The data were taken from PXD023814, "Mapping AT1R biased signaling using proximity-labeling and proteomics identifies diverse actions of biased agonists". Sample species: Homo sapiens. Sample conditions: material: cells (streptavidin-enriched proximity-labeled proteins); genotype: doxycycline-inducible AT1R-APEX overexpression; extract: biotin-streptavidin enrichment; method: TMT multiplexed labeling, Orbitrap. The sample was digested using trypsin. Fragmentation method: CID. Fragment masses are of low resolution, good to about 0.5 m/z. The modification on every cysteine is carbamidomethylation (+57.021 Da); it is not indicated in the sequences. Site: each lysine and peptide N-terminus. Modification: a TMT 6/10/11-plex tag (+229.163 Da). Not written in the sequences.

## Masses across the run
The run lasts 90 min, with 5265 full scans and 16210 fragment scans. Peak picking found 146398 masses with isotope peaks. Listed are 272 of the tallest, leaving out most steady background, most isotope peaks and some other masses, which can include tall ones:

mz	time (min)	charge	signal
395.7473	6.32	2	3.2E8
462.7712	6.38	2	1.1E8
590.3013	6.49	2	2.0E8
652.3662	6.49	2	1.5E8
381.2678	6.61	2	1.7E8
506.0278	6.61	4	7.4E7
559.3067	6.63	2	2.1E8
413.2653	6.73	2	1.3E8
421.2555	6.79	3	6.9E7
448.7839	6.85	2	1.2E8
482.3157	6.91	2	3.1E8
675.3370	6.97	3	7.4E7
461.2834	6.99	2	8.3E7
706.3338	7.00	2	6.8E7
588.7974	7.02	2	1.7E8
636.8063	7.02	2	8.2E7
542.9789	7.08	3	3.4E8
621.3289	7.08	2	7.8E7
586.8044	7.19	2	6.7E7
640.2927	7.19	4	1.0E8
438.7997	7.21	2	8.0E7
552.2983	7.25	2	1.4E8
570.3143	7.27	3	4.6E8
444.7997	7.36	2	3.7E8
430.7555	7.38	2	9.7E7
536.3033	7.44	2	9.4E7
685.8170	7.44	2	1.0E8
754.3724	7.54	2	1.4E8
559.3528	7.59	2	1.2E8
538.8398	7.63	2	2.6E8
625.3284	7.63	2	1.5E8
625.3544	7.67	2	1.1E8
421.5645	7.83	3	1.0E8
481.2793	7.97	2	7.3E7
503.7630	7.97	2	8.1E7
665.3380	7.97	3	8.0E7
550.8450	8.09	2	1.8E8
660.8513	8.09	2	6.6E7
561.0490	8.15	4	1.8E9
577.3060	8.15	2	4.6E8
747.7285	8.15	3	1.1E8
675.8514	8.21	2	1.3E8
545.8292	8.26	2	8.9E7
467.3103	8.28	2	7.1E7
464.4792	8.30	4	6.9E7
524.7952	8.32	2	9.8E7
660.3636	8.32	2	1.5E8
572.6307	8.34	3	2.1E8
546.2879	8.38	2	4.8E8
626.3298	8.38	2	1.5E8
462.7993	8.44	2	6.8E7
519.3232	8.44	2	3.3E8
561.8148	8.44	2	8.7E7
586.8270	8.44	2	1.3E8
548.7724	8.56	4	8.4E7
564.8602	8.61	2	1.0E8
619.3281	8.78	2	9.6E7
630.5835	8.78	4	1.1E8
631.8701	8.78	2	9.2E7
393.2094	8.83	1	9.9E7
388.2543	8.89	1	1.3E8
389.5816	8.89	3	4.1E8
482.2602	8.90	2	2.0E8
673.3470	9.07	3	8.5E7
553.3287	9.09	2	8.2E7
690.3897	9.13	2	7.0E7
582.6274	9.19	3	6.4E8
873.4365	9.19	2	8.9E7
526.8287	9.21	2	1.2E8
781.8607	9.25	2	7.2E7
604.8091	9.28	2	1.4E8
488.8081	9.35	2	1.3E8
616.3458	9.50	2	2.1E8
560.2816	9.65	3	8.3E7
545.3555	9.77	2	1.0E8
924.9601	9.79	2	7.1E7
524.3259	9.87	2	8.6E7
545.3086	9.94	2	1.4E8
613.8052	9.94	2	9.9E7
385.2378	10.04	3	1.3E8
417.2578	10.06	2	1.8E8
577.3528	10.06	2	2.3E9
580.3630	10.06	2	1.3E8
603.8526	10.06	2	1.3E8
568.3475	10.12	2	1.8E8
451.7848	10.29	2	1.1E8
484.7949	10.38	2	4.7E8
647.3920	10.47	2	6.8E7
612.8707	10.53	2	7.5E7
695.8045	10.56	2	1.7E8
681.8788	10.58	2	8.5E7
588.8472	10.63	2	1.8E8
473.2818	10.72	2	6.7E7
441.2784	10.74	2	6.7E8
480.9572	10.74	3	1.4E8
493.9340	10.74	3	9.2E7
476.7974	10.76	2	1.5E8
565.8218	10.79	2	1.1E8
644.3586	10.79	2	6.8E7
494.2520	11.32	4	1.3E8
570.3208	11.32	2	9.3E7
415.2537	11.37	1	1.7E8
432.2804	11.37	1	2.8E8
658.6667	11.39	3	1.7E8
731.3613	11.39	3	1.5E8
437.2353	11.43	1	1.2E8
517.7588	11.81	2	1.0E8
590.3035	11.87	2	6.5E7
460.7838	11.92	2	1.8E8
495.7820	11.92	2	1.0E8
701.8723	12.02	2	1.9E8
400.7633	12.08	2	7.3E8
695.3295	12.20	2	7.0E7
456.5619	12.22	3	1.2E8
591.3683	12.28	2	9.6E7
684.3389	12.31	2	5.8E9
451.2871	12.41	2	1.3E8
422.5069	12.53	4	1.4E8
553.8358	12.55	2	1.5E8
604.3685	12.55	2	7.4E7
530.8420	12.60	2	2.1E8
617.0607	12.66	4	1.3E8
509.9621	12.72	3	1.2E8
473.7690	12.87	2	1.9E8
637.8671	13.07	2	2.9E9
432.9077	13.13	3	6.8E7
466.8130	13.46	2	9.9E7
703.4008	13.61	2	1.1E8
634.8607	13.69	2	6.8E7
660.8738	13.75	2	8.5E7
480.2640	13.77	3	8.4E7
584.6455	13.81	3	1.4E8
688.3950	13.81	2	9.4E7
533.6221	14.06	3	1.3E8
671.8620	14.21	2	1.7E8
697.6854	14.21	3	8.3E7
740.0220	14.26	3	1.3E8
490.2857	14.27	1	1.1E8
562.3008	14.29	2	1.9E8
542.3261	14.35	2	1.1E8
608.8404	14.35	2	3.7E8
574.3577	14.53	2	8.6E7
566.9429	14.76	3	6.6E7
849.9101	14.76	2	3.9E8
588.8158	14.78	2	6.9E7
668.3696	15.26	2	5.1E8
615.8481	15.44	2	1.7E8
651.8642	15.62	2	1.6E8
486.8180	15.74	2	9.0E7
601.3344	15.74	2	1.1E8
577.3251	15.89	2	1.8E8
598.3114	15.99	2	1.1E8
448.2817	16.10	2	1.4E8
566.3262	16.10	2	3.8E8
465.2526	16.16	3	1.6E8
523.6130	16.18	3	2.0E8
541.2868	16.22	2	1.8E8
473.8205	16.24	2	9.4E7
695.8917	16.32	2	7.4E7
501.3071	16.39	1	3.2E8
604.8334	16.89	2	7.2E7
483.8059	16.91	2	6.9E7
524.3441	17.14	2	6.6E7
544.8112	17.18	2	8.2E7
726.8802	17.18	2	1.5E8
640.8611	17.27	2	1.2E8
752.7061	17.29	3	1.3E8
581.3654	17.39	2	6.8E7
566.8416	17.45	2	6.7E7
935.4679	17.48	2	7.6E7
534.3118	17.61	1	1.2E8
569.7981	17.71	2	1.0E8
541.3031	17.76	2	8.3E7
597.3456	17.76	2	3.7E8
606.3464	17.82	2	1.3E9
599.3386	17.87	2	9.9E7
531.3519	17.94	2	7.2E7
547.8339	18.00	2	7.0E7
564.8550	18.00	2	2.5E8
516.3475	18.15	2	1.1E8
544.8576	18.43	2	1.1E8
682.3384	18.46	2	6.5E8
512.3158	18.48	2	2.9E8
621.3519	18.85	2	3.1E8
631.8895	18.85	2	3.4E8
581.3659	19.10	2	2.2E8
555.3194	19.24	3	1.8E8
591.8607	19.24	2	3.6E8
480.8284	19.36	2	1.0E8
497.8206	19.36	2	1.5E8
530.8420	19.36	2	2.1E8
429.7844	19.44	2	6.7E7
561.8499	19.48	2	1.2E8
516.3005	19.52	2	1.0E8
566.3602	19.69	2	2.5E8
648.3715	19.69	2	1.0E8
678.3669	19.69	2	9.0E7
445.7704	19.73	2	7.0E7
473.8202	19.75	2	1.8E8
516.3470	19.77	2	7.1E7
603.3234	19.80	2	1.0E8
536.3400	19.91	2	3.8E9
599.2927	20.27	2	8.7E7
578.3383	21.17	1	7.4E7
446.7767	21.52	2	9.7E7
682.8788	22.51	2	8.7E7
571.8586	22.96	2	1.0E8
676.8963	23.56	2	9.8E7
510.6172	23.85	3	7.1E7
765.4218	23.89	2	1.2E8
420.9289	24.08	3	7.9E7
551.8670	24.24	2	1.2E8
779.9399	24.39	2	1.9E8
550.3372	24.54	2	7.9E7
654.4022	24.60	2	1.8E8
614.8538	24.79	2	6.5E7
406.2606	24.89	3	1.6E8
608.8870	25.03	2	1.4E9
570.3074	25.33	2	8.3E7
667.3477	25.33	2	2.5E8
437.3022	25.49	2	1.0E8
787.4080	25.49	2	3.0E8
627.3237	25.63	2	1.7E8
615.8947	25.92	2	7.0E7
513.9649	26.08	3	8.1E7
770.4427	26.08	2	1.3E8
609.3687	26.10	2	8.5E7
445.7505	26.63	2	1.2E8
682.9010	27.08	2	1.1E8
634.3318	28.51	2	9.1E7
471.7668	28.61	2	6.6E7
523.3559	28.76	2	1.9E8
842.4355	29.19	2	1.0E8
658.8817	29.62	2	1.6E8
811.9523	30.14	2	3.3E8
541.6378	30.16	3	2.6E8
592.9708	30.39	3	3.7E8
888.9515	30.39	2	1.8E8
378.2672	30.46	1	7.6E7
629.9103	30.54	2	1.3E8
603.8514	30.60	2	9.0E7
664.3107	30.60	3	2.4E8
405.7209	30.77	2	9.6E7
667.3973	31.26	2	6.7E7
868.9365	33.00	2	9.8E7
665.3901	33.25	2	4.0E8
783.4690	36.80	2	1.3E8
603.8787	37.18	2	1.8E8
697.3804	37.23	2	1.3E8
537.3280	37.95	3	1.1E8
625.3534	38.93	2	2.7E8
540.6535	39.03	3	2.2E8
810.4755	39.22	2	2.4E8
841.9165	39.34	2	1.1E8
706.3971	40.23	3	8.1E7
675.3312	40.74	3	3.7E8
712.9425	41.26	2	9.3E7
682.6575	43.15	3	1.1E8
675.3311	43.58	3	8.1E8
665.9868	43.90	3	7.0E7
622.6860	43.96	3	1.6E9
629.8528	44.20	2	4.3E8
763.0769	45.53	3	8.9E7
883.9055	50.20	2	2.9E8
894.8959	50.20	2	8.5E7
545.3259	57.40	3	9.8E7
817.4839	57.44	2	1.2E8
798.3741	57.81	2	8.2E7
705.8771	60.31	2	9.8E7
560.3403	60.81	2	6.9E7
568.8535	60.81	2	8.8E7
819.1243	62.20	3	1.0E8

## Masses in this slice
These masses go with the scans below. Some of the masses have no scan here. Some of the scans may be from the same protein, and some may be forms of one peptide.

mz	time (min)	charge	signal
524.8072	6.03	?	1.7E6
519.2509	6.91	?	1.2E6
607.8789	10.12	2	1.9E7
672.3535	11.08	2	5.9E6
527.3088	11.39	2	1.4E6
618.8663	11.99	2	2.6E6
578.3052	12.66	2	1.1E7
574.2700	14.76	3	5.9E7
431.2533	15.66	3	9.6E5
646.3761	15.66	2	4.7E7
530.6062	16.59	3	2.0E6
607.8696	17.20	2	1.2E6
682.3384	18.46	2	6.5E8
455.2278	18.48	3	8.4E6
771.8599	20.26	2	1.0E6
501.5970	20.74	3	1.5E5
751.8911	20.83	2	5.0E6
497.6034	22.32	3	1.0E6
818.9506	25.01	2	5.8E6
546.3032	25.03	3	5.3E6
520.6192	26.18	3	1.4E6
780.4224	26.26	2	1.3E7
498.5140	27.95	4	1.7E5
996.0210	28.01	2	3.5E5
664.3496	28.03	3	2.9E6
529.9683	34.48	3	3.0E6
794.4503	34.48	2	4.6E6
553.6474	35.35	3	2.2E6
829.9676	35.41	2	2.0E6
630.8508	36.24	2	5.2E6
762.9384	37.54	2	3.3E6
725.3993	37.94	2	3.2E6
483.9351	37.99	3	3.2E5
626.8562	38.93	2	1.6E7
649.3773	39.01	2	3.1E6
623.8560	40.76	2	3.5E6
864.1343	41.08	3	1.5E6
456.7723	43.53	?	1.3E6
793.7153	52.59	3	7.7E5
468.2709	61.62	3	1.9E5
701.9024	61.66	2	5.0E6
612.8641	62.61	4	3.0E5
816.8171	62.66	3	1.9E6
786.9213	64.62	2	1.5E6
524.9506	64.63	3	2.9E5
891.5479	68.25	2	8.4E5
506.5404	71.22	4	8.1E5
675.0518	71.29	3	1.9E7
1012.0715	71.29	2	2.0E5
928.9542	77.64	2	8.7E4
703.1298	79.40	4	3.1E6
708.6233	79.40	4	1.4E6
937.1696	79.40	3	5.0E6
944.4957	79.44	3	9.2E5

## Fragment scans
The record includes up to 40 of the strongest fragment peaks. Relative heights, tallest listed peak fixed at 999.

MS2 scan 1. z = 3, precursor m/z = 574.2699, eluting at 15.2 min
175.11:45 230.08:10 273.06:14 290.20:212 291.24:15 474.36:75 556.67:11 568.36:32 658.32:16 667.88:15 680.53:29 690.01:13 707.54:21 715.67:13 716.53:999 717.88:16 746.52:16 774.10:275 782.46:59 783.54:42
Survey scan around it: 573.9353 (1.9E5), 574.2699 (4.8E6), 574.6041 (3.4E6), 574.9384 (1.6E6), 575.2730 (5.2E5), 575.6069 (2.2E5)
Fragment matches:
175.11 → y1
290.20 → y2
474.36 → y9^2
568.36 → precursor-18^3
680.53 → y13-18^2
716.53 → b12^2
774.10 → b5 or b13^2
Matches: {"LSSQEAASSFGDDR with a sodium ion in place of a proton (+21.982 Da) (unlocalised)": "40%", "another sequence or form": "60%"}
From: Propionyl-CoA carboxylase alpha chain, mitochondrial (PCCA, P05165), if the peptide is right

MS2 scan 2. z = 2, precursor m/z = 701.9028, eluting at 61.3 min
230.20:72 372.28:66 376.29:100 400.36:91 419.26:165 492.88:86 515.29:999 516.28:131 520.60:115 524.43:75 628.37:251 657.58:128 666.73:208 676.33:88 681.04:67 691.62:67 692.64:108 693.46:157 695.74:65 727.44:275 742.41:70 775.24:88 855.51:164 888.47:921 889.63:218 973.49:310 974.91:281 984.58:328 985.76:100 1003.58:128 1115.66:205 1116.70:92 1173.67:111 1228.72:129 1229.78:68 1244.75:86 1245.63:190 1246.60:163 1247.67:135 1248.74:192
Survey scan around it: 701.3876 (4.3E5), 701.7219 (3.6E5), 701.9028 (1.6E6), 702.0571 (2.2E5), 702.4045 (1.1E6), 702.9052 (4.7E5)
Fragment matches:
372.28 → a2
400.36 → b2
419.26 → y3
515.29 → b3
516.28 → b3 isotope
628.37 → b4
676.33 → y5
727.44 → b5
855.51 → b6
888.47 → y7
889.63 → y7 isotope
984.58 → b7
985.76 → b7 isotope
1003.58 → y8
1115.66 → b8
1228.72 → b9
1229.78 → b9 isotope
Matches: {"GLDLVQEMIR": "99%"}
From: Propionyl-CoA carboxylase alpha chain, mitochondrial (PCCA, P05165)

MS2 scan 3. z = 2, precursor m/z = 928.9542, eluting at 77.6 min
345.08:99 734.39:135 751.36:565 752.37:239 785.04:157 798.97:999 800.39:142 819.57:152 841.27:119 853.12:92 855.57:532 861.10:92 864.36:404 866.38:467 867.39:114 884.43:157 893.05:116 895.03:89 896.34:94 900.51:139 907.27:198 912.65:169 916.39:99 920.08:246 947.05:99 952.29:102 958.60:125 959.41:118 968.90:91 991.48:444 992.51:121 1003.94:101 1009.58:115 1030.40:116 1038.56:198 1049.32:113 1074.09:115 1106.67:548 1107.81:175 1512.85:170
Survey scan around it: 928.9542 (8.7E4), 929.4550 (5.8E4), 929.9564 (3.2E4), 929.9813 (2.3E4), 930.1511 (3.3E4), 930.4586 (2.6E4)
Fragment matches:
345.08 → b1
751.36 → y6
752.37 → y6 isotope
819.57 → b5
866.38 → y7
867.39 → y7 isotope
920.08 → precursor-18^2
991.48 → b7
992.51 → b7 isotope
1038.56 → y9
1106.67 → b8
1107.81 → b8 isotope
1512.85 → y13
Matches: {"DMTLEGDDLILEIE and a sodium ion in place of a proton (+21.982 Da), position not fixed by the fragments": "40%", "another sequence or form": "60%"}
From: Pyruvate carboxylase, mitochondrial (PC, P11498), if the peptide is right

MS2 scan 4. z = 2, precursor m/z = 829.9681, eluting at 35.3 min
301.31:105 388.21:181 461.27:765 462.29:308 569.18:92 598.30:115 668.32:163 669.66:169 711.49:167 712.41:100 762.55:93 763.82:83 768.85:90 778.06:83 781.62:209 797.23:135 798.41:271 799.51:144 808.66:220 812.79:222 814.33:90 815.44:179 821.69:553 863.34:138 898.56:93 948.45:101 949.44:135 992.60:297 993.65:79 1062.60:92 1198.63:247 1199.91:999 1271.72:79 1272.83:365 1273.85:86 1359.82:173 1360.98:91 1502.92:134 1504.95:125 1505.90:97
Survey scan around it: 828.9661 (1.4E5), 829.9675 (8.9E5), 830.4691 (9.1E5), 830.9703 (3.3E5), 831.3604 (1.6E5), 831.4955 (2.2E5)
Fragment matches:
301.31 → b1
388.21 → b2
461.27 → y4
462.29 → y4 isotope
598.30 → b4
711.49 → b5
712.41 → b5 isotope
762.55 → y7
798.41 → b6
799.51 → b6 isotope
948.45 → y9
1198.63 → b10
1271.72 → y12
Matches: {"ASPLLSVSVDGTQR": "99%"}
From: Propionyl-CoA carboxylase alpha chain, mitochondrial (PCCA, P05165)

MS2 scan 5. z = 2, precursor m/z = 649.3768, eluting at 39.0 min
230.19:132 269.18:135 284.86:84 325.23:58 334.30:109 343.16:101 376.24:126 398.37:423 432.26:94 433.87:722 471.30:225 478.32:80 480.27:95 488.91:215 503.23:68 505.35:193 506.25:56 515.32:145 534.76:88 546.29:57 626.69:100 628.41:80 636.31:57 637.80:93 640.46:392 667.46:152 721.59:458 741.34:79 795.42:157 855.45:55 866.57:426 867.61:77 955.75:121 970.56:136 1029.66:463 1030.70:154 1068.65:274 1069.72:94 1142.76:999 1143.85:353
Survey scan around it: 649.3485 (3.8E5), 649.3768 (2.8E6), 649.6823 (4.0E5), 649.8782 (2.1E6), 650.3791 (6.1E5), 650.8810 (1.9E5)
Fragment matches:
269.18 → y2
432.26 → y3
471.30 → b3
503.23 → y4
640.46 → precursor-18^2
667.46 → b5
795.42 → b6
866.57 → b7
867.61 → b7 isotope
1029.66 → b8
1030.70 → b8 isotope
1142.76 → b9
1143.85 → b9 isotope
Matches: {"GLAPVQAYLH": "98%"}
From: Pyruvate carboxylase, mitochondrial (PC, P11498)

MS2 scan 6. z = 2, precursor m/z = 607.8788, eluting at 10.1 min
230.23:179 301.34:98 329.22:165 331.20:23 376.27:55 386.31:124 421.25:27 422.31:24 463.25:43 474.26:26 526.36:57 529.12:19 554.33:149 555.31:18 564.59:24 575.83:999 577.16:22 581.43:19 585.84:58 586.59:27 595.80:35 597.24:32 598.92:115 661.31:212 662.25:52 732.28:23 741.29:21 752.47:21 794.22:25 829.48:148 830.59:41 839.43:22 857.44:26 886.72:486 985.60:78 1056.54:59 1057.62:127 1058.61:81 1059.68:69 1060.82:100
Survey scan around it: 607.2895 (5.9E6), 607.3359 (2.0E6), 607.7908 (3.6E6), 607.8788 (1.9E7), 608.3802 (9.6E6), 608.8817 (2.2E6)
Fragment matches:
301.34 → a1
329.22 → b1
331.20 → y4^2
376.27 → y1
386.31 → b2
463.25 → y2
526.36 → a4
554.33 → b4
555.31 → b4 isotope
598.92 → precursor-18^2
661.31 → y4
662.25 → y4 isotope
732.28 → y5
752.47 → b6
829.48 → y6
830.59 → y6 isotope
839.43 → b7
886.72 → y7
Matches: {"VGPAPTSK": "99%"}
From: Propionyl-CoA carboxylase alpha chain, mitochondrial (PCCA, P05165)

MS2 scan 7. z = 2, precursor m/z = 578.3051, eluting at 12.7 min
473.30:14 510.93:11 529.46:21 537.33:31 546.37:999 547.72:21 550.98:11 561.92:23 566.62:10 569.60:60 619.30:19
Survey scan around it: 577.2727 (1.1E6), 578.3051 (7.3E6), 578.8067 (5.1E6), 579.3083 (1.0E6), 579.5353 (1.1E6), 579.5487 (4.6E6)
Fragment matches:
537.33 → y4
Matches: {"FLEM(ox)NTR": "35%", "another sequence or form": "65%"}
From: Propionyl-CoA carboxylase alpha chain, mitochondrial (PCCA, P05165), if the peptide is right

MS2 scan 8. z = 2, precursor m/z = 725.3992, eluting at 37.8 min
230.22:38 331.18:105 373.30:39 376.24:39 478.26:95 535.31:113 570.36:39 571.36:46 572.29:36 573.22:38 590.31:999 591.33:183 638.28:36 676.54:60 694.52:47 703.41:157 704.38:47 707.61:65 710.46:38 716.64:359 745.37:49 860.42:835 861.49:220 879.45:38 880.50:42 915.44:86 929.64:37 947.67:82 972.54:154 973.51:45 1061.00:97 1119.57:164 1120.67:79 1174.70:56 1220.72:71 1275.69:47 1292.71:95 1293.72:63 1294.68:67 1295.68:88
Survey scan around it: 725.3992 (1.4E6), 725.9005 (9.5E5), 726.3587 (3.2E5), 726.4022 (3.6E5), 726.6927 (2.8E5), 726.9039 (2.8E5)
Fragment matches:
331.18 → b1
478.26 → b2
535.31 → b3
573.22 → y5-17
590.31 → y5
591.33 → y5 isotope
716.64 → precursor-18^2
745.37 → b5
860.42 → b6
861.49 → b6 isotope
915.44 → y8
947.67 → b7
972.54 → y9
973.51 → y9 isotope
1119.57 → y10
1120.67 → y10 isotope
1174.70 → b9
1275.69 → b10
Matches: {"TFGPLDSLNTR": "99%"}
From: Pyruvate carboxylase, mitochondrial (PC, P11498)

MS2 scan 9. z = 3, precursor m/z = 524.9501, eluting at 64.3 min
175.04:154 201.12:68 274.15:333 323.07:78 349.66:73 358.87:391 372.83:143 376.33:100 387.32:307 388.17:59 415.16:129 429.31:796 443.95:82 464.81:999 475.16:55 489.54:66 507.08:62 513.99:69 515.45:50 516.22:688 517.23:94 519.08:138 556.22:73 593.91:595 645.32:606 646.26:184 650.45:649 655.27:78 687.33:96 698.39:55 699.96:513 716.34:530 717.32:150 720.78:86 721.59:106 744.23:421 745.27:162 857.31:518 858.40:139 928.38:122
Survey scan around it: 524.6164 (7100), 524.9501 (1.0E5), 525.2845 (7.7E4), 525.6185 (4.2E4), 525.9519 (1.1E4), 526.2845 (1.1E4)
Fragment matches:
175.04 → y1
274.15 → y2
323.07 → y5^2
349.66 → y6-18^2
358.87 → y6^2
372.83 → b4^2
387.32 → y3
388.17 → y3 isotope
415.16 → y7^2
429.31 → b5^2
443.95 → y8^2
464.81 → b6^2
516.22 → y4
517.23 → y4 isotope
519.08 → precursor-18^3
556.22 → b2
593.91 → b8^2
645.32 → y5
646.26 → y5 isotope
650.45 → b9^2
687.33 → b3
698.39 → y6-18
699.96 → b10^2
716.34 → y6
717.32 → y6 isotope
744.23 → b4
745.27 → b4 isotope
857.31 → b5
858.40 → b5 isotope
928.38 → b6
Matches: {"YYMGLAEELVR": "99%"}
From: Pyruvate carboxylase, mitochondrial (PC, P11498)

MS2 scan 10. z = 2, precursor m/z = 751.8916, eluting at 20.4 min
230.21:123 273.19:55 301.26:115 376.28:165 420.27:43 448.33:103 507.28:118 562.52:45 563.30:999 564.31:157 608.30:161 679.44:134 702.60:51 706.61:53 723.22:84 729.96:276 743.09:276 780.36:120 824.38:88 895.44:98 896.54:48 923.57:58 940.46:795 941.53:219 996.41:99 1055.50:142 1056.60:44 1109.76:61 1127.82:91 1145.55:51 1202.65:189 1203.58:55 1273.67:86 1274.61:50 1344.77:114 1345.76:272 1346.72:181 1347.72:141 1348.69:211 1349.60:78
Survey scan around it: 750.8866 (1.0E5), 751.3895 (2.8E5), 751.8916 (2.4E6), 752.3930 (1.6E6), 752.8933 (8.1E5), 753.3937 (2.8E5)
Fragment matches:
273.19 → a1
301.26 → b1
376.28 → y1
420.27 → a2
448.33 → b2
507.28 → y2
563.30 → b3
564.31 → b3 isotope
608.30 → y3
679.44 → y4
723.22 → b4
743.09 → precursor-18^2
780.36 → y5
824.38 → b5
895.44 → b6
896.54 → b6 isotope
923.57 → y6-17
940.46 → y6
941.53 → y6 isotope
996.41 → b7
1055.50 → y7
1056.60 → y7 isotope
1202.65 → y8
1203.58 → y8 isotope
Matches: {"AFDCTATMK": "99%"}
From: Pyruvate carboxylase, mitochondrial (PC, P11498)

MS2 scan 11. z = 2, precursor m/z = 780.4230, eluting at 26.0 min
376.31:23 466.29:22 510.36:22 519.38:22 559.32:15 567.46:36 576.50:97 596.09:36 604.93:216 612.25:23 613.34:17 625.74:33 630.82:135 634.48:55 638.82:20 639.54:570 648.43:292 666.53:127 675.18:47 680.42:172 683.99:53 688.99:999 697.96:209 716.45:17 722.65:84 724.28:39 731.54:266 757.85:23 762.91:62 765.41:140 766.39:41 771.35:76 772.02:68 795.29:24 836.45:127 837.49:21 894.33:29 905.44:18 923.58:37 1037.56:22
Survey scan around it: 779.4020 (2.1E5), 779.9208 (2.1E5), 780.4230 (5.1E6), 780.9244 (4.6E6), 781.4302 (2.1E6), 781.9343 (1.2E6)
Fragment matches:
466.29 → b2
567.46 → b3
576.50 → b9^2
604.93 → b10^2
639.54 → b11-18^2
648.43 → b4-18
666.53 → b4
688.99 → b12-18^2
697.96 → b12^2
724.28 → y7
765.41 → b5
766.39 → b5 isotope
795.29 → y8
836.45 → b6
837.49 → b6 isotope
894.33 → y9
905.44 → b7-18
923.58 → b7
1037.56 → b8
Matches: {"VHTVVASNNGSVF": "99%"}
From: Propionyl-CoA carboxylase alpha chain, mitochondrial (PCCA, P05165)

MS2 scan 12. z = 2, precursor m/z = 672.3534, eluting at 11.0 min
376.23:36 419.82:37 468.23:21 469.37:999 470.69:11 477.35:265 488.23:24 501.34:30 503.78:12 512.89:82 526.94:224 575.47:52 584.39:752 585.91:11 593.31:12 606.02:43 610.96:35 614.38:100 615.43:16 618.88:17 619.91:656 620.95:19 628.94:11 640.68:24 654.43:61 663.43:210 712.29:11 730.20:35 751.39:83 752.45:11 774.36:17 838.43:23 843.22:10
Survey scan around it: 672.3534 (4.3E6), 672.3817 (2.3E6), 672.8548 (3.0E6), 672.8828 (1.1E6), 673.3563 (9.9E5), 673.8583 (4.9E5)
Fragment matches:
376.23 → b5^2
477.35 → b7^2
488.23 → y5-18
501.34 → b3
526.94 → b8^2
584.39 → b9^2
614.38 → b4
615.43 → b4 isotope
619.91 → b10^2
663.43 → precursor-18^2
730.20 → y7
751.39 → b5
752.45 → b5 isotope
838.43 → b6
Matches: {"TVAIHSDVDAS": "99%"}
From: Propionyl-CoA carboxylase alpha chain, mitochondrial (PCCA, P05165)

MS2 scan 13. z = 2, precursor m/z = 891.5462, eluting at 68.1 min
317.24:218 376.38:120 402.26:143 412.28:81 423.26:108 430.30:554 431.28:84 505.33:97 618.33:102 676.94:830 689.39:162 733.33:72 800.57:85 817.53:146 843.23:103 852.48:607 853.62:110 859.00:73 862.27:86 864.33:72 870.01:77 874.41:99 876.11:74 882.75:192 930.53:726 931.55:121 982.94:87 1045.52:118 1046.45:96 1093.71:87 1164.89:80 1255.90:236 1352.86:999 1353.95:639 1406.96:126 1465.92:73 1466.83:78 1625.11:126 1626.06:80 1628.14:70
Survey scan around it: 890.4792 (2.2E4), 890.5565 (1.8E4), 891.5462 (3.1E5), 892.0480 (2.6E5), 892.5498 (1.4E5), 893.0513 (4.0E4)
Fragment matches:
317.24 → b1
376.38 → y1
402.26 → a2
412.28 → b2-18
430.30 → b2
431.28 → b2 isotope
505.33 → y2
618.33 → y3
676.94 → y10^2
689.39 → y4
733.33 → y11^2
800.57 → y5-17
817.53 → y5
852.48 → b6
853.62 → b6 isotope
882.75 → precursor-18^2
930.53 → y6
931.55 → y6 isotope
1045.52 → y7
1046.45 → y7 isotope
1093.71 → b8
1164.89 → b9
1255.90 → y9
1352.86 → y10
1353.95 → y10 isotope
1406.96 → b11
1465.92 → y11
1466.83 → y11 isotope
Matches: {"SLPPLDLQALEK": "99%"}
From: Pyruvate carboxylase, mitochondrial (PC, P11498)

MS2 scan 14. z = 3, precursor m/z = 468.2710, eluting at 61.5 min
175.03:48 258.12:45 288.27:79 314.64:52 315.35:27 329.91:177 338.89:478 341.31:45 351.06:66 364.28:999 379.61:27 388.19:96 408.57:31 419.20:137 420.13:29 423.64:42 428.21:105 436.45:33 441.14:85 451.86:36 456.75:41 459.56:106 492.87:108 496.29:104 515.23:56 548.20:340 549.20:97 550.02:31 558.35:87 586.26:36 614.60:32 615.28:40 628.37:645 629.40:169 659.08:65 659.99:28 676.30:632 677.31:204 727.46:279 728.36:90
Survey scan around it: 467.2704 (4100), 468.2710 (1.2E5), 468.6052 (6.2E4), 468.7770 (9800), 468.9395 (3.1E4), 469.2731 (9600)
The same neutral mass as scan 2, at another charge and at about the same time. The peaks in common include that scan's b3, b4, b5, y3 and y5.
Fragment matches:
175.03 → y1
288.27 → y2
338.89 → y5^2
364.28 → b5^2
388.19 → y6^2
419.20 → y3
420.13 → y3 isotope
428.21 → b6^2
492.87 → b7^2
515.23 → b3
548.20 → y4
549.20 → y4 isotope
558.35 → b8^2
628.37 → b4
629.40 → b4 isotope
676.30 → y5
677.31 → y5 isotope
727.46 → b5
728.36 → b5 isotope
Matches: {"GLDLVQEMIR": "99%"}
From: Propionyl-CoA carboxylase alpha chain, mitochondrial (PCCA, P05165)

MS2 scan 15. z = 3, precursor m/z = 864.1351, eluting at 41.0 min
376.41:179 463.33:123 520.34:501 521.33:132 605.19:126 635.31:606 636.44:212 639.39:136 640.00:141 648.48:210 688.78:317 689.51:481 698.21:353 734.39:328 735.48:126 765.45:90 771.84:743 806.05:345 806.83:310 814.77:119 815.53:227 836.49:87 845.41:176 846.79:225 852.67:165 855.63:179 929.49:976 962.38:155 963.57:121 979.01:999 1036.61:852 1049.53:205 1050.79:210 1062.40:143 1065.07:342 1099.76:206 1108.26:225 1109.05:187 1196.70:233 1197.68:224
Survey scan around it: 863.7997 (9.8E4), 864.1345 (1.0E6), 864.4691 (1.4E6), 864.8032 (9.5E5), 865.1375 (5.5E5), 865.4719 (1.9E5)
Compared with scan 11, the neutral mass is about 1030.55 Da heavier. The peaks in common include scan 11's b5, b6, b10^2 and b12^2.
Fragment matches:
376.41 → y1
463.33 → y2
520.34 → y3
521.33 → y3 isotope
605.19 → b10^2
635.31 → y4
636.44 → y4 isotope
639.39 → b11-18^2 or y10-18^2
648.48 → y10^2 or b11^2
698.21 → b12^2
734.39 → y5
735.48 → y5 isotope
765.45 → b5
771.84 → b13^2
806.05 → b14-18^2
814.77 → b14^2
836.49 → b6
845.41 → y6-18
855.63 → b15-18^2
962.38 → y7
963.57 → y7 isotope
979.01 → b17^2
1049.53 → y8
1108.26 → b20^2
1196.70 → y9
Matches: {"VHTVVASNNGSVFSVEVDGSK": "99%"}
From: Propionyl-CoA carboxylase alpha chain, mitochondrial (PCCA, P05165)

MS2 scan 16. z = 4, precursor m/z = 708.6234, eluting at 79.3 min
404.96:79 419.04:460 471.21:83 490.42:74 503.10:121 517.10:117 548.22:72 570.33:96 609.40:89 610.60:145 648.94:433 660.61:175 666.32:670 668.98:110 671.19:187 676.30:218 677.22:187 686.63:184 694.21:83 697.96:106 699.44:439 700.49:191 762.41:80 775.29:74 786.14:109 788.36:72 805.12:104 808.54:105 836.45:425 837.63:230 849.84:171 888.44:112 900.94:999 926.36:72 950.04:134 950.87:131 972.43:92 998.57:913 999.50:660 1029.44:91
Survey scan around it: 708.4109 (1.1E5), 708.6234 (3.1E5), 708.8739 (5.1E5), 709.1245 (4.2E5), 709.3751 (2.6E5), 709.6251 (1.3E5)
Fragment matches:
419.04 → b5^2 or y3
471.21 → b2
548.22 → y4
570.33 → b3
648.94 → y11^2
676.30 → y5
699.44 → b4
700.49 → b4 isotope
775.29 → y6
836.45 → b5
837.63 → b5 isotope
849.84 → y14^2
888.44 → y7
950.04 → y16^2
972.43 → b15^2
998.57 → y17^2
1029.44 → b16^2
Matches: {"LQVEHPVTECITGLDLVQEMIR with a sodium ion in place of a proton (+21.982 Da); the site is not settled": "90%"}
From: Propionyl-CoA carboxylase alpha chain, mitochondrial (PCCA, P05165)

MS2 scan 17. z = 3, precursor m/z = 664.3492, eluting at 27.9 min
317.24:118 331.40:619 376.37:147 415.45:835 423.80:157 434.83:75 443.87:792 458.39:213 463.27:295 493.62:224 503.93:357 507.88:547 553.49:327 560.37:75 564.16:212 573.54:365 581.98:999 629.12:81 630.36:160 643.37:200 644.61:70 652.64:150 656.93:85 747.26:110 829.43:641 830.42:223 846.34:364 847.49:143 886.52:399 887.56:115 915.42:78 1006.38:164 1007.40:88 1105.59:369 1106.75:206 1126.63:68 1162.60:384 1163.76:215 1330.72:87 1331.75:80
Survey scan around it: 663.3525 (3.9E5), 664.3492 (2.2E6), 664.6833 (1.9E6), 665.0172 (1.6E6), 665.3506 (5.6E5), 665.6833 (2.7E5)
Relative to scan 6, this peptide measures about 776.28 Da heavier. Recurring here: that scan's y1, y2, y4^2, y6 and y7. Shifted by that mass: that scan's b1 to 1105.59 (b8 here), b2 to 1162.60 (b9 here), b4 to 1330.72 (b11 here).
Fragment matches:
331.40 → y4^2
376.37 → y1
415.45 → y6^2
423.80 → b6^2
434.83 → y7-18^2
443.87 → y7^2
463.27 → y2
493.62 → y8^2
503.93 → b7^2
553.49 → b8^2
564.16 → y3 or y9-18^2
573.54 → y9^2
581.98 → b9^2
630.36 → b10^2
643.37 → y4-18
656.93 → b11-18^2
747.26 → b5
829.43 → y6
830.42 → y6 isotope
846.34 → b6
847.49 → b6 isotope
886.52 → y7
887.56 → y7 isotope
1006.38 → b7
1007.40 → b7 isotope
1105.59 → b8
1106.75 → b8 isotope
1162.60 → b9
1163.76 → b9 isotope
1330.72 → b11
1331.75 → b11 isotope
Matches: {"MADEAVCVGPAPTSK": "99%"}
From: Propionyl-CoA carboxylase alpha chain, mitochondrial (PCCA, P05165)

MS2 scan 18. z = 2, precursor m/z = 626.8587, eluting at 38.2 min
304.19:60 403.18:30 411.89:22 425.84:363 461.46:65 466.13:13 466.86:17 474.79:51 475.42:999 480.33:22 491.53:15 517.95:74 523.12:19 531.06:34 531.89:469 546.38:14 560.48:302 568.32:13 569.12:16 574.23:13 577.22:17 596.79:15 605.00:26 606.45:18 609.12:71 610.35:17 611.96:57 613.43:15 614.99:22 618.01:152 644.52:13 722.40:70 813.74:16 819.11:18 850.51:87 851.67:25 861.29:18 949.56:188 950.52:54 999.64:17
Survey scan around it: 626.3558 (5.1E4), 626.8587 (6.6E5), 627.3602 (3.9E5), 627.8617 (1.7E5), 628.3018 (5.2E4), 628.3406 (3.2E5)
Fragment matches:
304.19 → y3
403.18 → y4
425.84 → b5^2
475.42 → b6^2
480.33 → b2
531.89 → b7^2
560.48 → b8^2
618.01 → precursor-18^2
722.40 → b4
850.51 → b5
851.67 → b5 isotope
949.56 → b6
950.52 → b6 isotope
Matches: {"HIEIQVLGD": "99%"}
From: Propionyl-CoA carboxylase alpha chain, mitochondrial (PCCA, P05165)

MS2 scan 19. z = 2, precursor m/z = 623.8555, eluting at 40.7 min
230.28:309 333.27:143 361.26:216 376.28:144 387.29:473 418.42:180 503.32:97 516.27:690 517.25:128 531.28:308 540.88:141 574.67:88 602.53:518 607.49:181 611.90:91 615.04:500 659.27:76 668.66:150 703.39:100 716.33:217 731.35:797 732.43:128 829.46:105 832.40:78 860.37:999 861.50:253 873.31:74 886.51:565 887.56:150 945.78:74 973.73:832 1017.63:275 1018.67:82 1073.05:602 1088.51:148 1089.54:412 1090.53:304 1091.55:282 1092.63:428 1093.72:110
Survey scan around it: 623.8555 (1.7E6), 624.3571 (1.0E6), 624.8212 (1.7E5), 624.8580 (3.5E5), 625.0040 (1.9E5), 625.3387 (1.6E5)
Compared with scan 9, this peptide measures about 326.13 Da lighter. Shared peaks include scan 9's y3, y4 and y6. Shifted by that mass: that scan's b3 to 361.26 (b1 here), b4 to 418.42 (b2 here), b5 to 531.28 (b3 here), b6 to 602.53 (b4 here).
Fragment matches:
333.27 → a1
361.26 → b1
387.29 → y3
418.42 → b2
503.32 → a3
516.27 → y4
517.25 → y4 isotope
531.28 → b3
602.53 → b4
615.04 → precursor-18^2
703.39 → a5
716.33 → y6
731.35 → b5
732.43 → b5 isotope
829.46 → y7
832.40 → a6
860.37 → b6
861.50 → b6 isotope
886.51 → y8
887.56 → y8 isotope
945.78 → a7
973.73 → b7
Matches: {"MGLAEELVR": "99%"}
From: Pyruvate carboxylase, mitochondrial (PC, P11498)

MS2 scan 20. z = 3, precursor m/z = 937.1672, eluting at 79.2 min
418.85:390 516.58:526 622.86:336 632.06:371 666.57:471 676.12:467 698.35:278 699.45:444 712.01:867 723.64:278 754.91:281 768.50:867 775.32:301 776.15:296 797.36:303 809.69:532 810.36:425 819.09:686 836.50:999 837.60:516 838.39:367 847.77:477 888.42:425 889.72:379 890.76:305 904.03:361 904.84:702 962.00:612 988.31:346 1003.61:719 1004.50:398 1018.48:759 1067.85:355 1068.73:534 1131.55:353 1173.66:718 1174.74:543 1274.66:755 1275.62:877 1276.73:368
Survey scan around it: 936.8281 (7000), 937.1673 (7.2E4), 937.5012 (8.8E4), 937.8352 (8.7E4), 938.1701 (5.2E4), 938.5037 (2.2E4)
Relative to scan 16, this peptide measures about 21.98 Da lighter. Shared peaks include that scan's b4, b5, y5, y6 and y7. Moved by the same mass, divided by the ion's charge: scan 16's b16^2 to 1018.48.
Fragment matches:
632.06 → b9^2
676.12 → y5
698.35 → y18-18^3
699.45 → b4
712.01 → b10^2
768.50 → b11^2
775.32 → y6
819.09 → b12^2
836.50 → b5
837.60 → b5 isotope
847.77 → b13^2
888.42 → y7
889.72 → y15^2
904.03 → b14^2
962.00 → b15^2
1003.61 → y8
1004.50 → y8 isotope
1018.48 → b16^2
1067.85 → b17^2
1131.55 → b18^2
1173.66 → y10
1174.74 → y10 isotope
1274.66 → y11
Matches: {"LQVEHPVTECITGLDLVQEMIR": "99%"}
From: Propionyl-CoA carboxylase alpha chain, mitochondrial (PCCA, P05165)

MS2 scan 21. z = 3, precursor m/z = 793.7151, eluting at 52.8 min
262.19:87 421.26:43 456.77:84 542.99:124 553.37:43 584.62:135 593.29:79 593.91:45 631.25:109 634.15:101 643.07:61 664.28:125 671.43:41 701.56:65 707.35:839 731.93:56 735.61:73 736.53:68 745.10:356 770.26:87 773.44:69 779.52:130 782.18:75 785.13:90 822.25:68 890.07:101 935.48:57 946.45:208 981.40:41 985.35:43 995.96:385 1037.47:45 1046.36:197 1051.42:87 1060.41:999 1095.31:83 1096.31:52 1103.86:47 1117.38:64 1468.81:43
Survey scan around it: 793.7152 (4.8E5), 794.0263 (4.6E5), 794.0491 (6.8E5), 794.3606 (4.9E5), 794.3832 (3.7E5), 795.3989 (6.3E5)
Fragment matches:
421.26 → b5^2
456.77 → b6^2
542.99 → b8^2
553.37 → b3
593.29 → b9^2
643.07 → b10^2
671.43 → b11^2
822.25 → b14^2
1051.42 → b18-18^2 or b18-17^2
1060.41 → b18^2
1095.31 → y10
1096.31 → y10 isotope
Matches: {"SVHCQAGDTVGEGDLLVELE + a sodium ion in place of a proton (+21.982 Da) (site open)": "90%"}
From: Propionyl-CoA carboxylase alpha chain, mitochondrial (PCCA, P05165)

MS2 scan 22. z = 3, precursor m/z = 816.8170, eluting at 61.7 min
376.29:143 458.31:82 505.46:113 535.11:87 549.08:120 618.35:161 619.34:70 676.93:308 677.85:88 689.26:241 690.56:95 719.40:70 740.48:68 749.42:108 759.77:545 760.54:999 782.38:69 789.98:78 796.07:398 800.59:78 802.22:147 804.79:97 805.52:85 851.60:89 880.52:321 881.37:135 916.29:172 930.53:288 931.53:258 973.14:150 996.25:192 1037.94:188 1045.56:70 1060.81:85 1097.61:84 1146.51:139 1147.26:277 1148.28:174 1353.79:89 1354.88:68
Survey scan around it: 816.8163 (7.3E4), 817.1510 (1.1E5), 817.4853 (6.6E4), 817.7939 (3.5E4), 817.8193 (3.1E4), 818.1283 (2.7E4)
Compared with scan 13, this peptide measures about 666.35 Da heavier. Shared peaks include scan 13's y1, y2, y3, y4, y6, y7 and y10^2.
Fragment matches:
376.29 → y1
458.31 → b2
505.46 → y2
549.08 → b9^2
618.35 → y3
676.93 → y10^2
689.26 → y4
740.48 → a5
759.77 → b13^2
800.59 → y5-17
880.52 → b15^2
916.29 → b16^2
930.53 → y6
996.25 → y17^2
1045.56 → y7
1060.81 → y18^2
Matches: {"VEGRPGASLPPLDLQALEK": "90%"}
From: Pyruvate carboxylase, mitochondrial (PC, P11498)

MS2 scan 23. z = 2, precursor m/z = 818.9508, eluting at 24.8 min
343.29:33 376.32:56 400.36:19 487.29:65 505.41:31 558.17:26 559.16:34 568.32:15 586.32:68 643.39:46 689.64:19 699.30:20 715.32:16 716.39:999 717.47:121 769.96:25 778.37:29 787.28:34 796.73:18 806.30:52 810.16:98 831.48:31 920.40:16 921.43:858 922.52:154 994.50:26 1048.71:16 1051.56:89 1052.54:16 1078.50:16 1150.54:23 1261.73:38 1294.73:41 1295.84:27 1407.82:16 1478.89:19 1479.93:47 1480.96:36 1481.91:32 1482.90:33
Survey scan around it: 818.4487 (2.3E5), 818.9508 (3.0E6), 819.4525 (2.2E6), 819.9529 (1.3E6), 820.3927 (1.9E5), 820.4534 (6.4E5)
Fragment matches:
343.29 → b1
376.32 → y1
400.36 → b2
505.41 → y2
586.32 → b4
643.39 → b5
716.39 → y4
717.47 → y4 isotope
810.16 → precursor-18^2
831.48 → y5
921.43 → b7
922.52 → b7 isotope
994.50 → y6
1051.56 → y7
1052.54 → y7 isotope
1150.54 → y8
1261.73 → b10
1294.73 → y10
1295.84 → y10 isotope
Matches: {"LGSVGYDPNEK": "99%"}
From: Propionyl-CoA carboxylase alpha chain, mitochondrial (PCCA, P05165)

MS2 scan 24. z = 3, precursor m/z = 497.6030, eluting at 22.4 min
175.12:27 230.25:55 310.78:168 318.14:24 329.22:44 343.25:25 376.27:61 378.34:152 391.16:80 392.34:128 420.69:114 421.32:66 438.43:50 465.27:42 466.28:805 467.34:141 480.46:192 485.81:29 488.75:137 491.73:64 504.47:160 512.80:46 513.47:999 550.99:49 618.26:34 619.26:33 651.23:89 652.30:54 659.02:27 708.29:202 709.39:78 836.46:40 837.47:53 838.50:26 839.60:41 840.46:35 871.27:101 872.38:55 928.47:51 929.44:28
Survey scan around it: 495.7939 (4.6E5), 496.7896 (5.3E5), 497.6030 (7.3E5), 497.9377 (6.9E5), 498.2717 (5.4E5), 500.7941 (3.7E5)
Fragment matches:
175.12 → y1
310.78 → b4^2
329.22 → b1
391.16 → y3
392.34 → b5^2
420.69 → b6^2
466.28 → b2
467.34 → b2 isotope
491.73 → precursor-18^3
504.47 → y4 or y9-18^2
513.47 → y9^2
550.99 → b8^2
651.23 → y5
659.02 → b10^2
708.29 → y6
709.39 → y6 isotope
871.27 → y7
872.38 → y7 isotope
928.47 → y8
929.44 → y8 isotope
Matches: {"VHPGYGFLSER": "99%"}
From: Pyruvate carboxylase, mitochondrial (PC, P11498)

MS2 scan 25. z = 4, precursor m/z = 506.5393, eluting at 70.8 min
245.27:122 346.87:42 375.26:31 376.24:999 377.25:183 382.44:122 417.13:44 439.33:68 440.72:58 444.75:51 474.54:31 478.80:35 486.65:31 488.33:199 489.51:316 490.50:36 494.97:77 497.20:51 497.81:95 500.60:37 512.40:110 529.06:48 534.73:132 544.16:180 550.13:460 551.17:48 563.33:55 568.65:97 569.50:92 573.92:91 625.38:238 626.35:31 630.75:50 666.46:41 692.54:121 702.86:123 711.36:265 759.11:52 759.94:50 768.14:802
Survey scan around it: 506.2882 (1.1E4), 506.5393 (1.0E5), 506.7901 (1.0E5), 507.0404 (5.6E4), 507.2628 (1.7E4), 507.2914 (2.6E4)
Fragment matches:
245.27 → y2^2
376.24 → y1
377.25 → y1 isotope
382.44 → b5^2
489.51 → y2
490.50 → y2 isotope
563.33 → b3
568.65 → b8^2
573.92 → y8^2
625.38 → b9^2
666.46 → y10^2
692.54 → b4
711.36 → b11^2
768.14 → b12^2
Matches: {"AYVEANQMLGDLIK": "99%"}
From: Pyruvate carboxylase, mitochondrial (PC, P11498)

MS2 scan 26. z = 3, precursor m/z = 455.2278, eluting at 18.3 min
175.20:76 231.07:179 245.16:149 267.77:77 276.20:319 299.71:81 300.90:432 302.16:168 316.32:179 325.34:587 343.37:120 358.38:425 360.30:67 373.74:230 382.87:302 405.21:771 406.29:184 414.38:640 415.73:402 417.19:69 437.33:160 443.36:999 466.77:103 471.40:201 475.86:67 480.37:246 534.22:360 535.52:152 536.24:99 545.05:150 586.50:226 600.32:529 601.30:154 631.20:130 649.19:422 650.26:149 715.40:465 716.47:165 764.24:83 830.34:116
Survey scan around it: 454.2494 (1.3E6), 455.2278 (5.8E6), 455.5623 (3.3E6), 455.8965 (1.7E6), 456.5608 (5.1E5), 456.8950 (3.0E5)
Fragment matches:
175.20 → y1
267.77 → y4^2
276.20 → y2
316.32 → y5-18^2
325.34 → y5^2
343.37 → b1
358.38 → b4^2
373.74 → y6-18^2
382.87 → y6^2
405.21 → y3
406.29 → y3 isotope
414.38 → b2
415.73 → b5^2
466.77 → y7-18^2
471.40 → b6-18^2
475.86 → y7^2
480.37 → b6^2
534.22 → y4
545.05 → b7^2
586.50 → b8-18^2
600.32 → b3
601.30 → b3 isotope
649.19 → y5
650.26 → y5 isotope
715.40 → b4
716.47 → b4 isotope
764.24 → y6
830.34 → b5
Matches: {"IAWDDEETR": "99%"}
From: Propionyl-CoA carboxylase alpha chain, mitochondrial (PCCA, P05165)

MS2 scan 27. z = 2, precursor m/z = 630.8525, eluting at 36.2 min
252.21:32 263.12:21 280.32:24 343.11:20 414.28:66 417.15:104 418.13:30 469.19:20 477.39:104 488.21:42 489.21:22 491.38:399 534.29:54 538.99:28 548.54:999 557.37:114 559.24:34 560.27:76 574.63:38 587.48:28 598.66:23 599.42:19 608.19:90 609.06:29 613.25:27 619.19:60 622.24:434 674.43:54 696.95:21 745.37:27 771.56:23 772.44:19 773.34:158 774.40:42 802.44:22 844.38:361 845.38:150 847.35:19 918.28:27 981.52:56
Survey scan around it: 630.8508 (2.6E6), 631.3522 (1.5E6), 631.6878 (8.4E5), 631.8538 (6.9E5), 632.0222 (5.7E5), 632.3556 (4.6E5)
Fragment matches:
263.12 → y2-17
343.11 → b1
414.28 → b2
417.15 → y3
418.13 → y3 isotope
488.21 → y4
491.38 → b7^2
548.54 → b8^2
622.24 → precursor-18^2
674.43 → b4
773.34 → b5
774.40 → b5 isotope
844.38 → b6
845.38 → b6 isotope
847.35 → y7
981.52 → b7
Matches: {"IAPYVAHNF": "99%"}
From: Pyruvate carboxylase, mitochondrial (PC, P11498)

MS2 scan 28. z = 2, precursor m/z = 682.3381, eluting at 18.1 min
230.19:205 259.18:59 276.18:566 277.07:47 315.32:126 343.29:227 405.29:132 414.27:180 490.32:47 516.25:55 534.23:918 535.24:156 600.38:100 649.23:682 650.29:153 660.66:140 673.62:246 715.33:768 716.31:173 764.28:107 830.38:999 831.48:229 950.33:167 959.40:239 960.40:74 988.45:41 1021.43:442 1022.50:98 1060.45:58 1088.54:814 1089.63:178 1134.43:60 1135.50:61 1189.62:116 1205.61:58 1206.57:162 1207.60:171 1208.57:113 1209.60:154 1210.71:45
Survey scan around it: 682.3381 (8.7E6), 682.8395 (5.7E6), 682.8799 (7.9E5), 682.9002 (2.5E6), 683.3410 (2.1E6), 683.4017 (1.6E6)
Same neutral mass as scan 26, in a different charge state and at about the same time. Shared peaks include scan 26's b3, b4, b5, y2, y3, y4, y5 and y6.
Fragment matches:
276.18 → y2
315.32 → a1
343.29 → b1
405.29 → y3
414.27 → b2
516.25 → y4-18
534.23 → y4
535.24 → y4 isotope
600.38 → b3
649.23 → y5
650.29 → y5 isotope
673.62 → precursor-18^2
715.33 → b4
716.31 → b4 isotope
764.28 → y6
830.38 → b5
831.48 → b5 isotope
950.33 → y7
959.40 → b6
960.40 → b6 isotope
1021.43 → y8
1022.50 → y8 isotope
1060.45 → a7
1088.54 → b7
1089.63 → b7 isotope
1189.62 → b8
Matches: {"IAWDDEETR": "99%"}
From: Propionyl-CoA carboxylase alpha chain, mitochondrial (PCCA, P05165)

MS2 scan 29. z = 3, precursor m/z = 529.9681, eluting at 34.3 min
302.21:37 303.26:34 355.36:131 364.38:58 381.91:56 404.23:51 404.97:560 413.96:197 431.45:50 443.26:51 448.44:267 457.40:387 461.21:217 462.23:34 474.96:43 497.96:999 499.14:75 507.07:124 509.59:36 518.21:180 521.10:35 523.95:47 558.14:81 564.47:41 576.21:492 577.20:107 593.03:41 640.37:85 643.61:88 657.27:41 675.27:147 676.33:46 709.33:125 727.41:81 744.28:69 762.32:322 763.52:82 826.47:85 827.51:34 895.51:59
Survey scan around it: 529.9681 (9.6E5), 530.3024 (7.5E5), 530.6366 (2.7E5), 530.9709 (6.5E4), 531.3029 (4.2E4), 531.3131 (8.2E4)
Relative to scan 4, the neutral mass is about 71.04 Da lighter. Shared peaks include that scan's y4 and y7. Shifted by that mass: scan 4's b5 to 640.37 (b4 here), b6 to 727.41 (b5 here).
Fragment matches:
381.91 → y7^2
404.23 → y3
404.97 → b6-18^2
413.96 → b6^2
431.45 → y8^2
443.26 → y4-18
448.44 → b7-18^2
457.40 → b7^2
461.21 → y4
462.23 → y4 isotope
474.96 → y9^2
497.96 → b8-18^2
507.07 → b8^2
558.14 → y5-18
564.47 → b9^2
576.21 → y5
577.20 → y5 isotope
593.03 → b10^2
640.37 → b4
643.61 → b11^2
657.27 → y6-18
675.27 → y6
676.33 → y6 isotope
709.33 → b5-18
727.41 → b5
744.28 → y7-18
762.32 → y7
826.47 → b6
827.51 → b6 isotope
895.51 → b7-18
Matches: {"SPLLSVSVDGTQR": "99%"}
From: Propionyl-CoA carboxylase alpha chain, mitochondrial (PCCA, P05165)

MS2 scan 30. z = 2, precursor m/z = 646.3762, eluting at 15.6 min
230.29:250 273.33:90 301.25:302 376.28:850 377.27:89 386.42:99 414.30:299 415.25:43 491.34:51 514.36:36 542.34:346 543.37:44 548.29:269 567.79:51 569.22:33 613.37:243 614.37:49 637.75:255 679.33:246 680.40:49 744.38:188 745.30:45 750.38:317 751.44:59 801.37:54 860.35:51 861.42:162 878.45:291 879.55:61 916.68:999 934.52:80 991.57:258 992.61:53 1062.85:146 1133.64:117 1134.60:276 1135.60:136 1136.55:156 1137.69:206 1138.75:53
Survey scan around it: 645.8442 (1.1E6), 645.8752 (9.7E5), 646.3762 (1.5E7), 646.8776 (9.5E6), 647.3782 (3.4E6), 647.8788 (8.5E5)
Fragment matches:
273.33 → a1
301.25 → b1
376.28 → y1
377.27 → y1 isotope
386.42 → a2
414.30 → b2
415.25 → b2 isotope
491.34 → y2
514.36 → a3
542.34 → b3
543.37 → b3 isotope
548.29 → y3
613.37 → b4
614.37 → b4 isotope
679.33 → y4
680.40 → y4 isotope
744.38 → b5
745.30 → b5 isotope
750.38 → y5
751.44 → y5 isotope
801.37 → b6
860.35 → y6-18
861.42 → y6-17
878.45 → y6
879.55 → y6 isotope
991.57 → y7
992.61 → y7 isotope
Matches: {"AIQAMGDK": "99%"}
From: Propionyl-CoA carboxylase alpha chain, mitochondrial (PCCA, P05165)

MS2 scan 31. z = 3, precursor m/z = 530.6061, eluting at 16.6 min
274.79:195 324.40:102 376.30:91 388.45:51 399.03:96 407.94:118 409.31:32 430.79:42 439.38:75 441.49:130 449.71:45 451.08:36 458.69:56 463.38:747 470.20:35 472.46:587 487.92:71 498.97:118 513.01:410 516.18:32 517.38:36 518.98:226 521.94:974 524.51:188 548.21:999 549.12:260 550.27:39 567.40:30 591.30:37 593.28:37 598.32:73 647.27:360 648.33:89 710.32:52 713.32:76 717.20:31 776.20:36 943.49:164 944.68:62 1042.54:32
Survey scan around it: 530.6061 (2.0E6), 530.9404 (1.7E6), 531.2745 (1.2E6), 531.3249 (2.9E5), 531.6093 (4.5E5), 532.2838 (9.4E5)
Fragment matches:
274.79 → y4^2
324.40 → y5^2
407.94 → b6^2
439.38 → y7^2
451.08 → y3
463.38 → b7-18^2
472.46 → b7^2
513.01 → b8-18^2
521.94 → b8^2
524.51 → precursor-18^3
548.21 → y4
549.12 → y4 isotope
598.32 → b4
647.27 → y5
648.33 → y5 isotope
713.32 → b5
776.20 → y6
943.49 → b7
944.68 → b7 isotope
1042.54 → b8
Matches: {"GTPLDTEVPM(ox)ER": "99%"}
From: Pyruvate carboxylase, mitochondrial (PC, P11498)

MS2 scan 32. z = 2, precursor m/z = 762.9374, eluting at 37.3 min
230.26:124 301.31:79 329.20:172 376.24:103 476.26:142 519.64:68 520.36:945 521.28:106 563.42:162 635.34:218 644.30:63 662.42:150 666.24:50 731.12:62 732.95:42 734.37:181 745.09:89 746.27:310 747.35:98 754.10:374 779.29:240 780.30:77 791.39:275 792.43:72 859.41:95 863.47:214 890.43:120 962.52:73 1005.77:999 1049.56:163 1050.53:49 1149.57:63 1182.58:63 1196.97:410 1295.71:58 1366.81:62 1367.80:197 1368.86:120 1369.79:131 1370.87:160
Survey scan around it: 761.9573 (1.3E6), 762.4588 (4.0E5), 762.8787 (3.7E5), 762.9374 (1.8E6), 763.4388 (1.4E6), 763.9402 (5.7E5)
Relative to scan 15, the neutral mass is about 1065.52 Da lighter. Shared peaks include scan 15's y1, y3, y4, y5, y7 and y8.
Fragment matches:
301.31 → a1
329.20 → b1
376.24 → y1
476.26 → b2
520.36 → y3
521.28 → y3 isotope
563.42 → b3
635.34 → y4
644.30 → b4-18
662.42 → b4
734.37 → y5
754.10 → precursor-18^2
791.39 → b5
792.43 → b5 isotope
863.47 → y6
890.43 → b6
962.52 → y7
1049.56 → y8
1050.53 → y8 isotope
1149.57 → b9
Matches: {"VFSVEVDGSK": "99%"}
From: Propionyl-CoA carboxylase alpha chain, mitochondrial (PCCA, P05165)

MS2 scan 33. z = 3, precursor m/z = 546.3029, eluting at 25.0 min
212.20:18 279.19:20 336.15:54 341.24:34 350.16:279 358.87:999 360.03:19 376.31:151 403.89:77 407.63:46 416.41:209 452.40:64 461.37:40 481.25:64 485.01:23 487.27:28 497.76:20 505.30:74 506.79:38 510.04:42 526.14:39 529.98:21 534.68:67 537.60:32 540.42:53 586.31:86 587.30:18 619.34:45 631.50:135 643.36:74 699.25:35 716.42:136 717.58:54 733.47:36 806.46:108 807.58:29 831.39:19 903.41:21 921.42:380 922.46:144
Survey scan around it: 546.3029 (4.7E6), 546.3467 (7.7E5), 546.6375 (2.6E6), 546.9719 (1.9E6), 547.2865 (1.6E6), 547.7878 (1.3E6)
Same neutral mass as scan 23, in a different charge state and at about the same time. The peaks in common include that scan's b4, b5, b7, y1, y2, y4 and y5.
Fragment matches:
358.87 → y4^2
376.31 → y1
403.89 → b6^2
416.41 → y5^2
452.40 → b7-18^2
461.37 → b7^2
497.76 → y6^2
505.30 → y2
586.31 → b4
587.30 → b4 isotope
631.50 → b10^2
643.36 → b5
716.42 → y4
717.58 → y4 isotope
806.46 → b6
807.58 → b6 isotope
831.39 → y5
903.41 → b7-18
921.42 → b7
922.46 → b7 isotope
Matches: {"LGSVGYDPNEK": "99%"}
From: Propionyl-CoA carboxylase alpha chain, mitochondrial (PCCA, P05165)

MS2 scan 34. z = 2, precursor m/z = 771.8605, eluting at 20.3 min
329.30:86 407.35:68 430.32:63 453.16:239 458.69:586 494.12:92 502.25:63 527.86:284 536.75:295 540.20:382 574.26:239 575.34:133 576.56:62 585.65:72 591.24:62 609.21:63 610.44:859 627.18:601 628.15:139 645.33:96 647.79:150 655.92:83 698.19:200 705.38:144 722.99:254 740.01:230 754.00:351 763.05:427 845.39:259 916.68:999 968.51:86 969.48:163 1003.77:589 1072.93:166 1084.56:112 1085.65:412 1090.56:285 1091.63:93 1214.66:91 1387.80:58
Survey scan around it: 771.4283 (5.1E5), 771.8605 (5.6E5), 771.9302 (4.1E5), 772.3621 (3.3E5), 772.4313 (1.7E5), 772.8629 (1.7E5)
Fragment matches:
430.32 → b2
453.16 → y4
540.20 → y5
609.21 → y6-18
627.18 → y6
628.15 → y6 isotope
645.33 → b4
698.19 → y7
763.05 → precursor-18^2
845.39 → b6
916.68 → b7
1003.77 → b8
1090.56 → b9
1091.63 → b9 isotope
Matches: {"LSSQEAASSFGDD": "99%"}
From: Propionyl-CoA carboxylase alpha chain, mitochondrial (PCCA, P05165)

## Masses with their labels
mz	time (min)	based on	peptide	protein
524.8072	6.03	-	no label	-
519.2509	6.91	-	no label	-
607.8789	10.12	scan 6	VGPAPTSK	PCCA
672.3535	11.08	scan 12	TVAIHSDVDAS	PCCA
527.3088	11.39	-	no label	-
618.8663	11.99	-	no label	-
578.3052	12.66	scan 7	FLEM(ox)NTR (only a guess)	PCCA, if the peptide is right
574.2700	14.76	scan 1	LSSQEAASSFGDDR plus a sodium ion in place of a proton (+21.982 Da), site not determined (only a guess)	PCCA, if the peptide is right
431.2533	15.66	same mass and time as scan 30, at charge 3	AIQAMGDK	PCCA
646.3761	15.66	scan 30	AIQAMGDK	PCCA
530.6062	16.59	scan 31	GTPLDTEVPM(ox)ER	PC
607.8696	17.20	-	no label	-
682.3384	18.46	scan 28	IAWDDEETR	PCCA
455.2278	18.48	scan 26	IAWDDEETR	PCCA
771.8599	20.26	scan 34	LSSQEAASSFGDD	PCCA
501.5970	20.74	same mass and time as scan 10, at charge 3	AFDCTATMK	PC
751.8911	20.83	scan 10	AFDCTATMK	PC
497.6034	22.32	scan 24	VHPGYGFLSER	PC
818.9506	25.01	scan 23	LGSVGYDPNEK	PCCA
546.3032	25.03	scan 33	LGSVGYDPNEK	PCCA
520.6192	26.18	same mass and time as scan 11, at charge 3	VHTVVASNNGSVF	PCCA
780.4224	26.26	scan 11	VHTVVASNNGSVF	PCCA
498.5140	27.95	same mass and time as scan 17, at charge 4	MADEAVCVGPAPTSK	PCCA
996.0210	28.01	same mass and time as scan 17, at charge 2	MADEAVCVGPAPTSK	PCCA
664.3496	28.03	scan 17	MADEAVCVGPAPTSK	PCCA
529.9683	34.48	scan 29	SPLLSVSVDGTQR	PCCA
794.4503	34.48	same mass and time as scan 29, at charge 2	SPLLSVSVDGTQR	PCCA
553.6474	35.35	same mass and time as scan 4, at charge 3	ASPLLSVSVDGTQR	PCCA
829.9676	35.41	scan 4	ASPLLSVSVDGTQR	PCCA
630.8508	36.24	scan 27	IAPYVAHNF	PC
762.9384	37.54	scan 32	VFSVEVDGSK	PCCA
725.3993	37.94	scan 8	TFGPLDSLNTR	PC
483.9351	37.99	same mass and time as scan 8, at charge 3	TFGPLDSLNTR	PC
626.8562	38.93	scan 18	HIEIQVLGD	PCCA
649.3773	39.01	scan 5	GLAPVQAYLH	PC
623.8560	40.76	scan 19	MGLAEELVR	PC
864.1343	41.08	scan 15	VHTVVASNNGSVFSVEVDGSK	PCCA
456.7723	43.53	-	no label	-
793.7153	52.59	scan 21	SVHCQAGDTVGEGDLLVELE + a sodium ion in place of a proton (+21.982 Da) (site open)	PCCA
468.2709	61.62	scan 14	GLDLVQEMIR	PCCA
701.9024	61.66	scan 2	GLDLVQEMIR	PCCA
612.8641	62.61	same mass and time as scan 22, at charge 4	VEGRPGASLPPLDLQALEK	PC
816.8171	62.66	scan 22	VEGRPGASLPPLDLQALEK	PC
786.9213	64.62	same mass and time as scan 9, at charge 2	YYMGLAEELVR	PC
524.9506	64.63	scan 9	YYMGLAEELVR	PC
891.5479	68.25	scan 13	SLPPLDLQALEK	PC
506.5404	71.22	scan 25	AYVEANQMLGDLIK	PC
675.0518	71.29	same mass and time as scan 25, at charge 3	AYVEANQMLGDLIK	PC
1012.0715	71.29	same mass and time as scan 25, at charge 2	AYVEANQMLGDLIK	PC
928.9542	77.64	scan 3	DMTLEGDDLILEIE with a sodium ion in place of a proton (+21.982 Da) (unlocalised) (only a guess)	PC, if the peptide is right
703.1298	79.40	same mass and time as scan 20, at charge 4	LQVEHPVTECITGLDLVQEMIR	PCCA
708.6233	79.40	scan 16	LQVEHPVTECITGLDLVQEMIR, carrying a sodium ion in place of a proton (+21.982 Da) at an undetermined site	PCCA
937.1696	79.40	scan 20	LQVEHPVTECITGLDLVQEMIR	PCCA
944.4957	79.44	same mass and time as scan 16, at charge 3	LQVEHPVTECITGLDLVQEMIR + a sodium ion in place of a proton (+21.982 Da) (site open)	PCCA

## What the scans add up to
- Scans 2, 4, 6, 11, 12, 14, 15, 16, 17, 18, 20, 21, 23, 26, 28, 29, 30, 32, 33 and 34: 16 peptides of Propionyl-CoA carboxylase alpha chain, mitochondrial (PCCA, P05165). These scans cover residues 51-61, 89-99, 105-119, 170-177, 231-239, 244-256, 269-277, 354-375, 569-589, 599-612 and 709-728 of its 728 residues. Scans 1 and 7 may belong here too.
- Scans 5, 8, 9, 10, 13, 19, 22, 24, 25, 27 and 31: 11 peptides of Pyruvate carboxylase, mitochondrial (PC, P11498). These scans cover residues 89-98, 114-124, 590-598, 722-732, 819-830, 847-855, 893-906, 974-992 and 1026-1036 of its 1178 residues. Scan 3 may belong here too.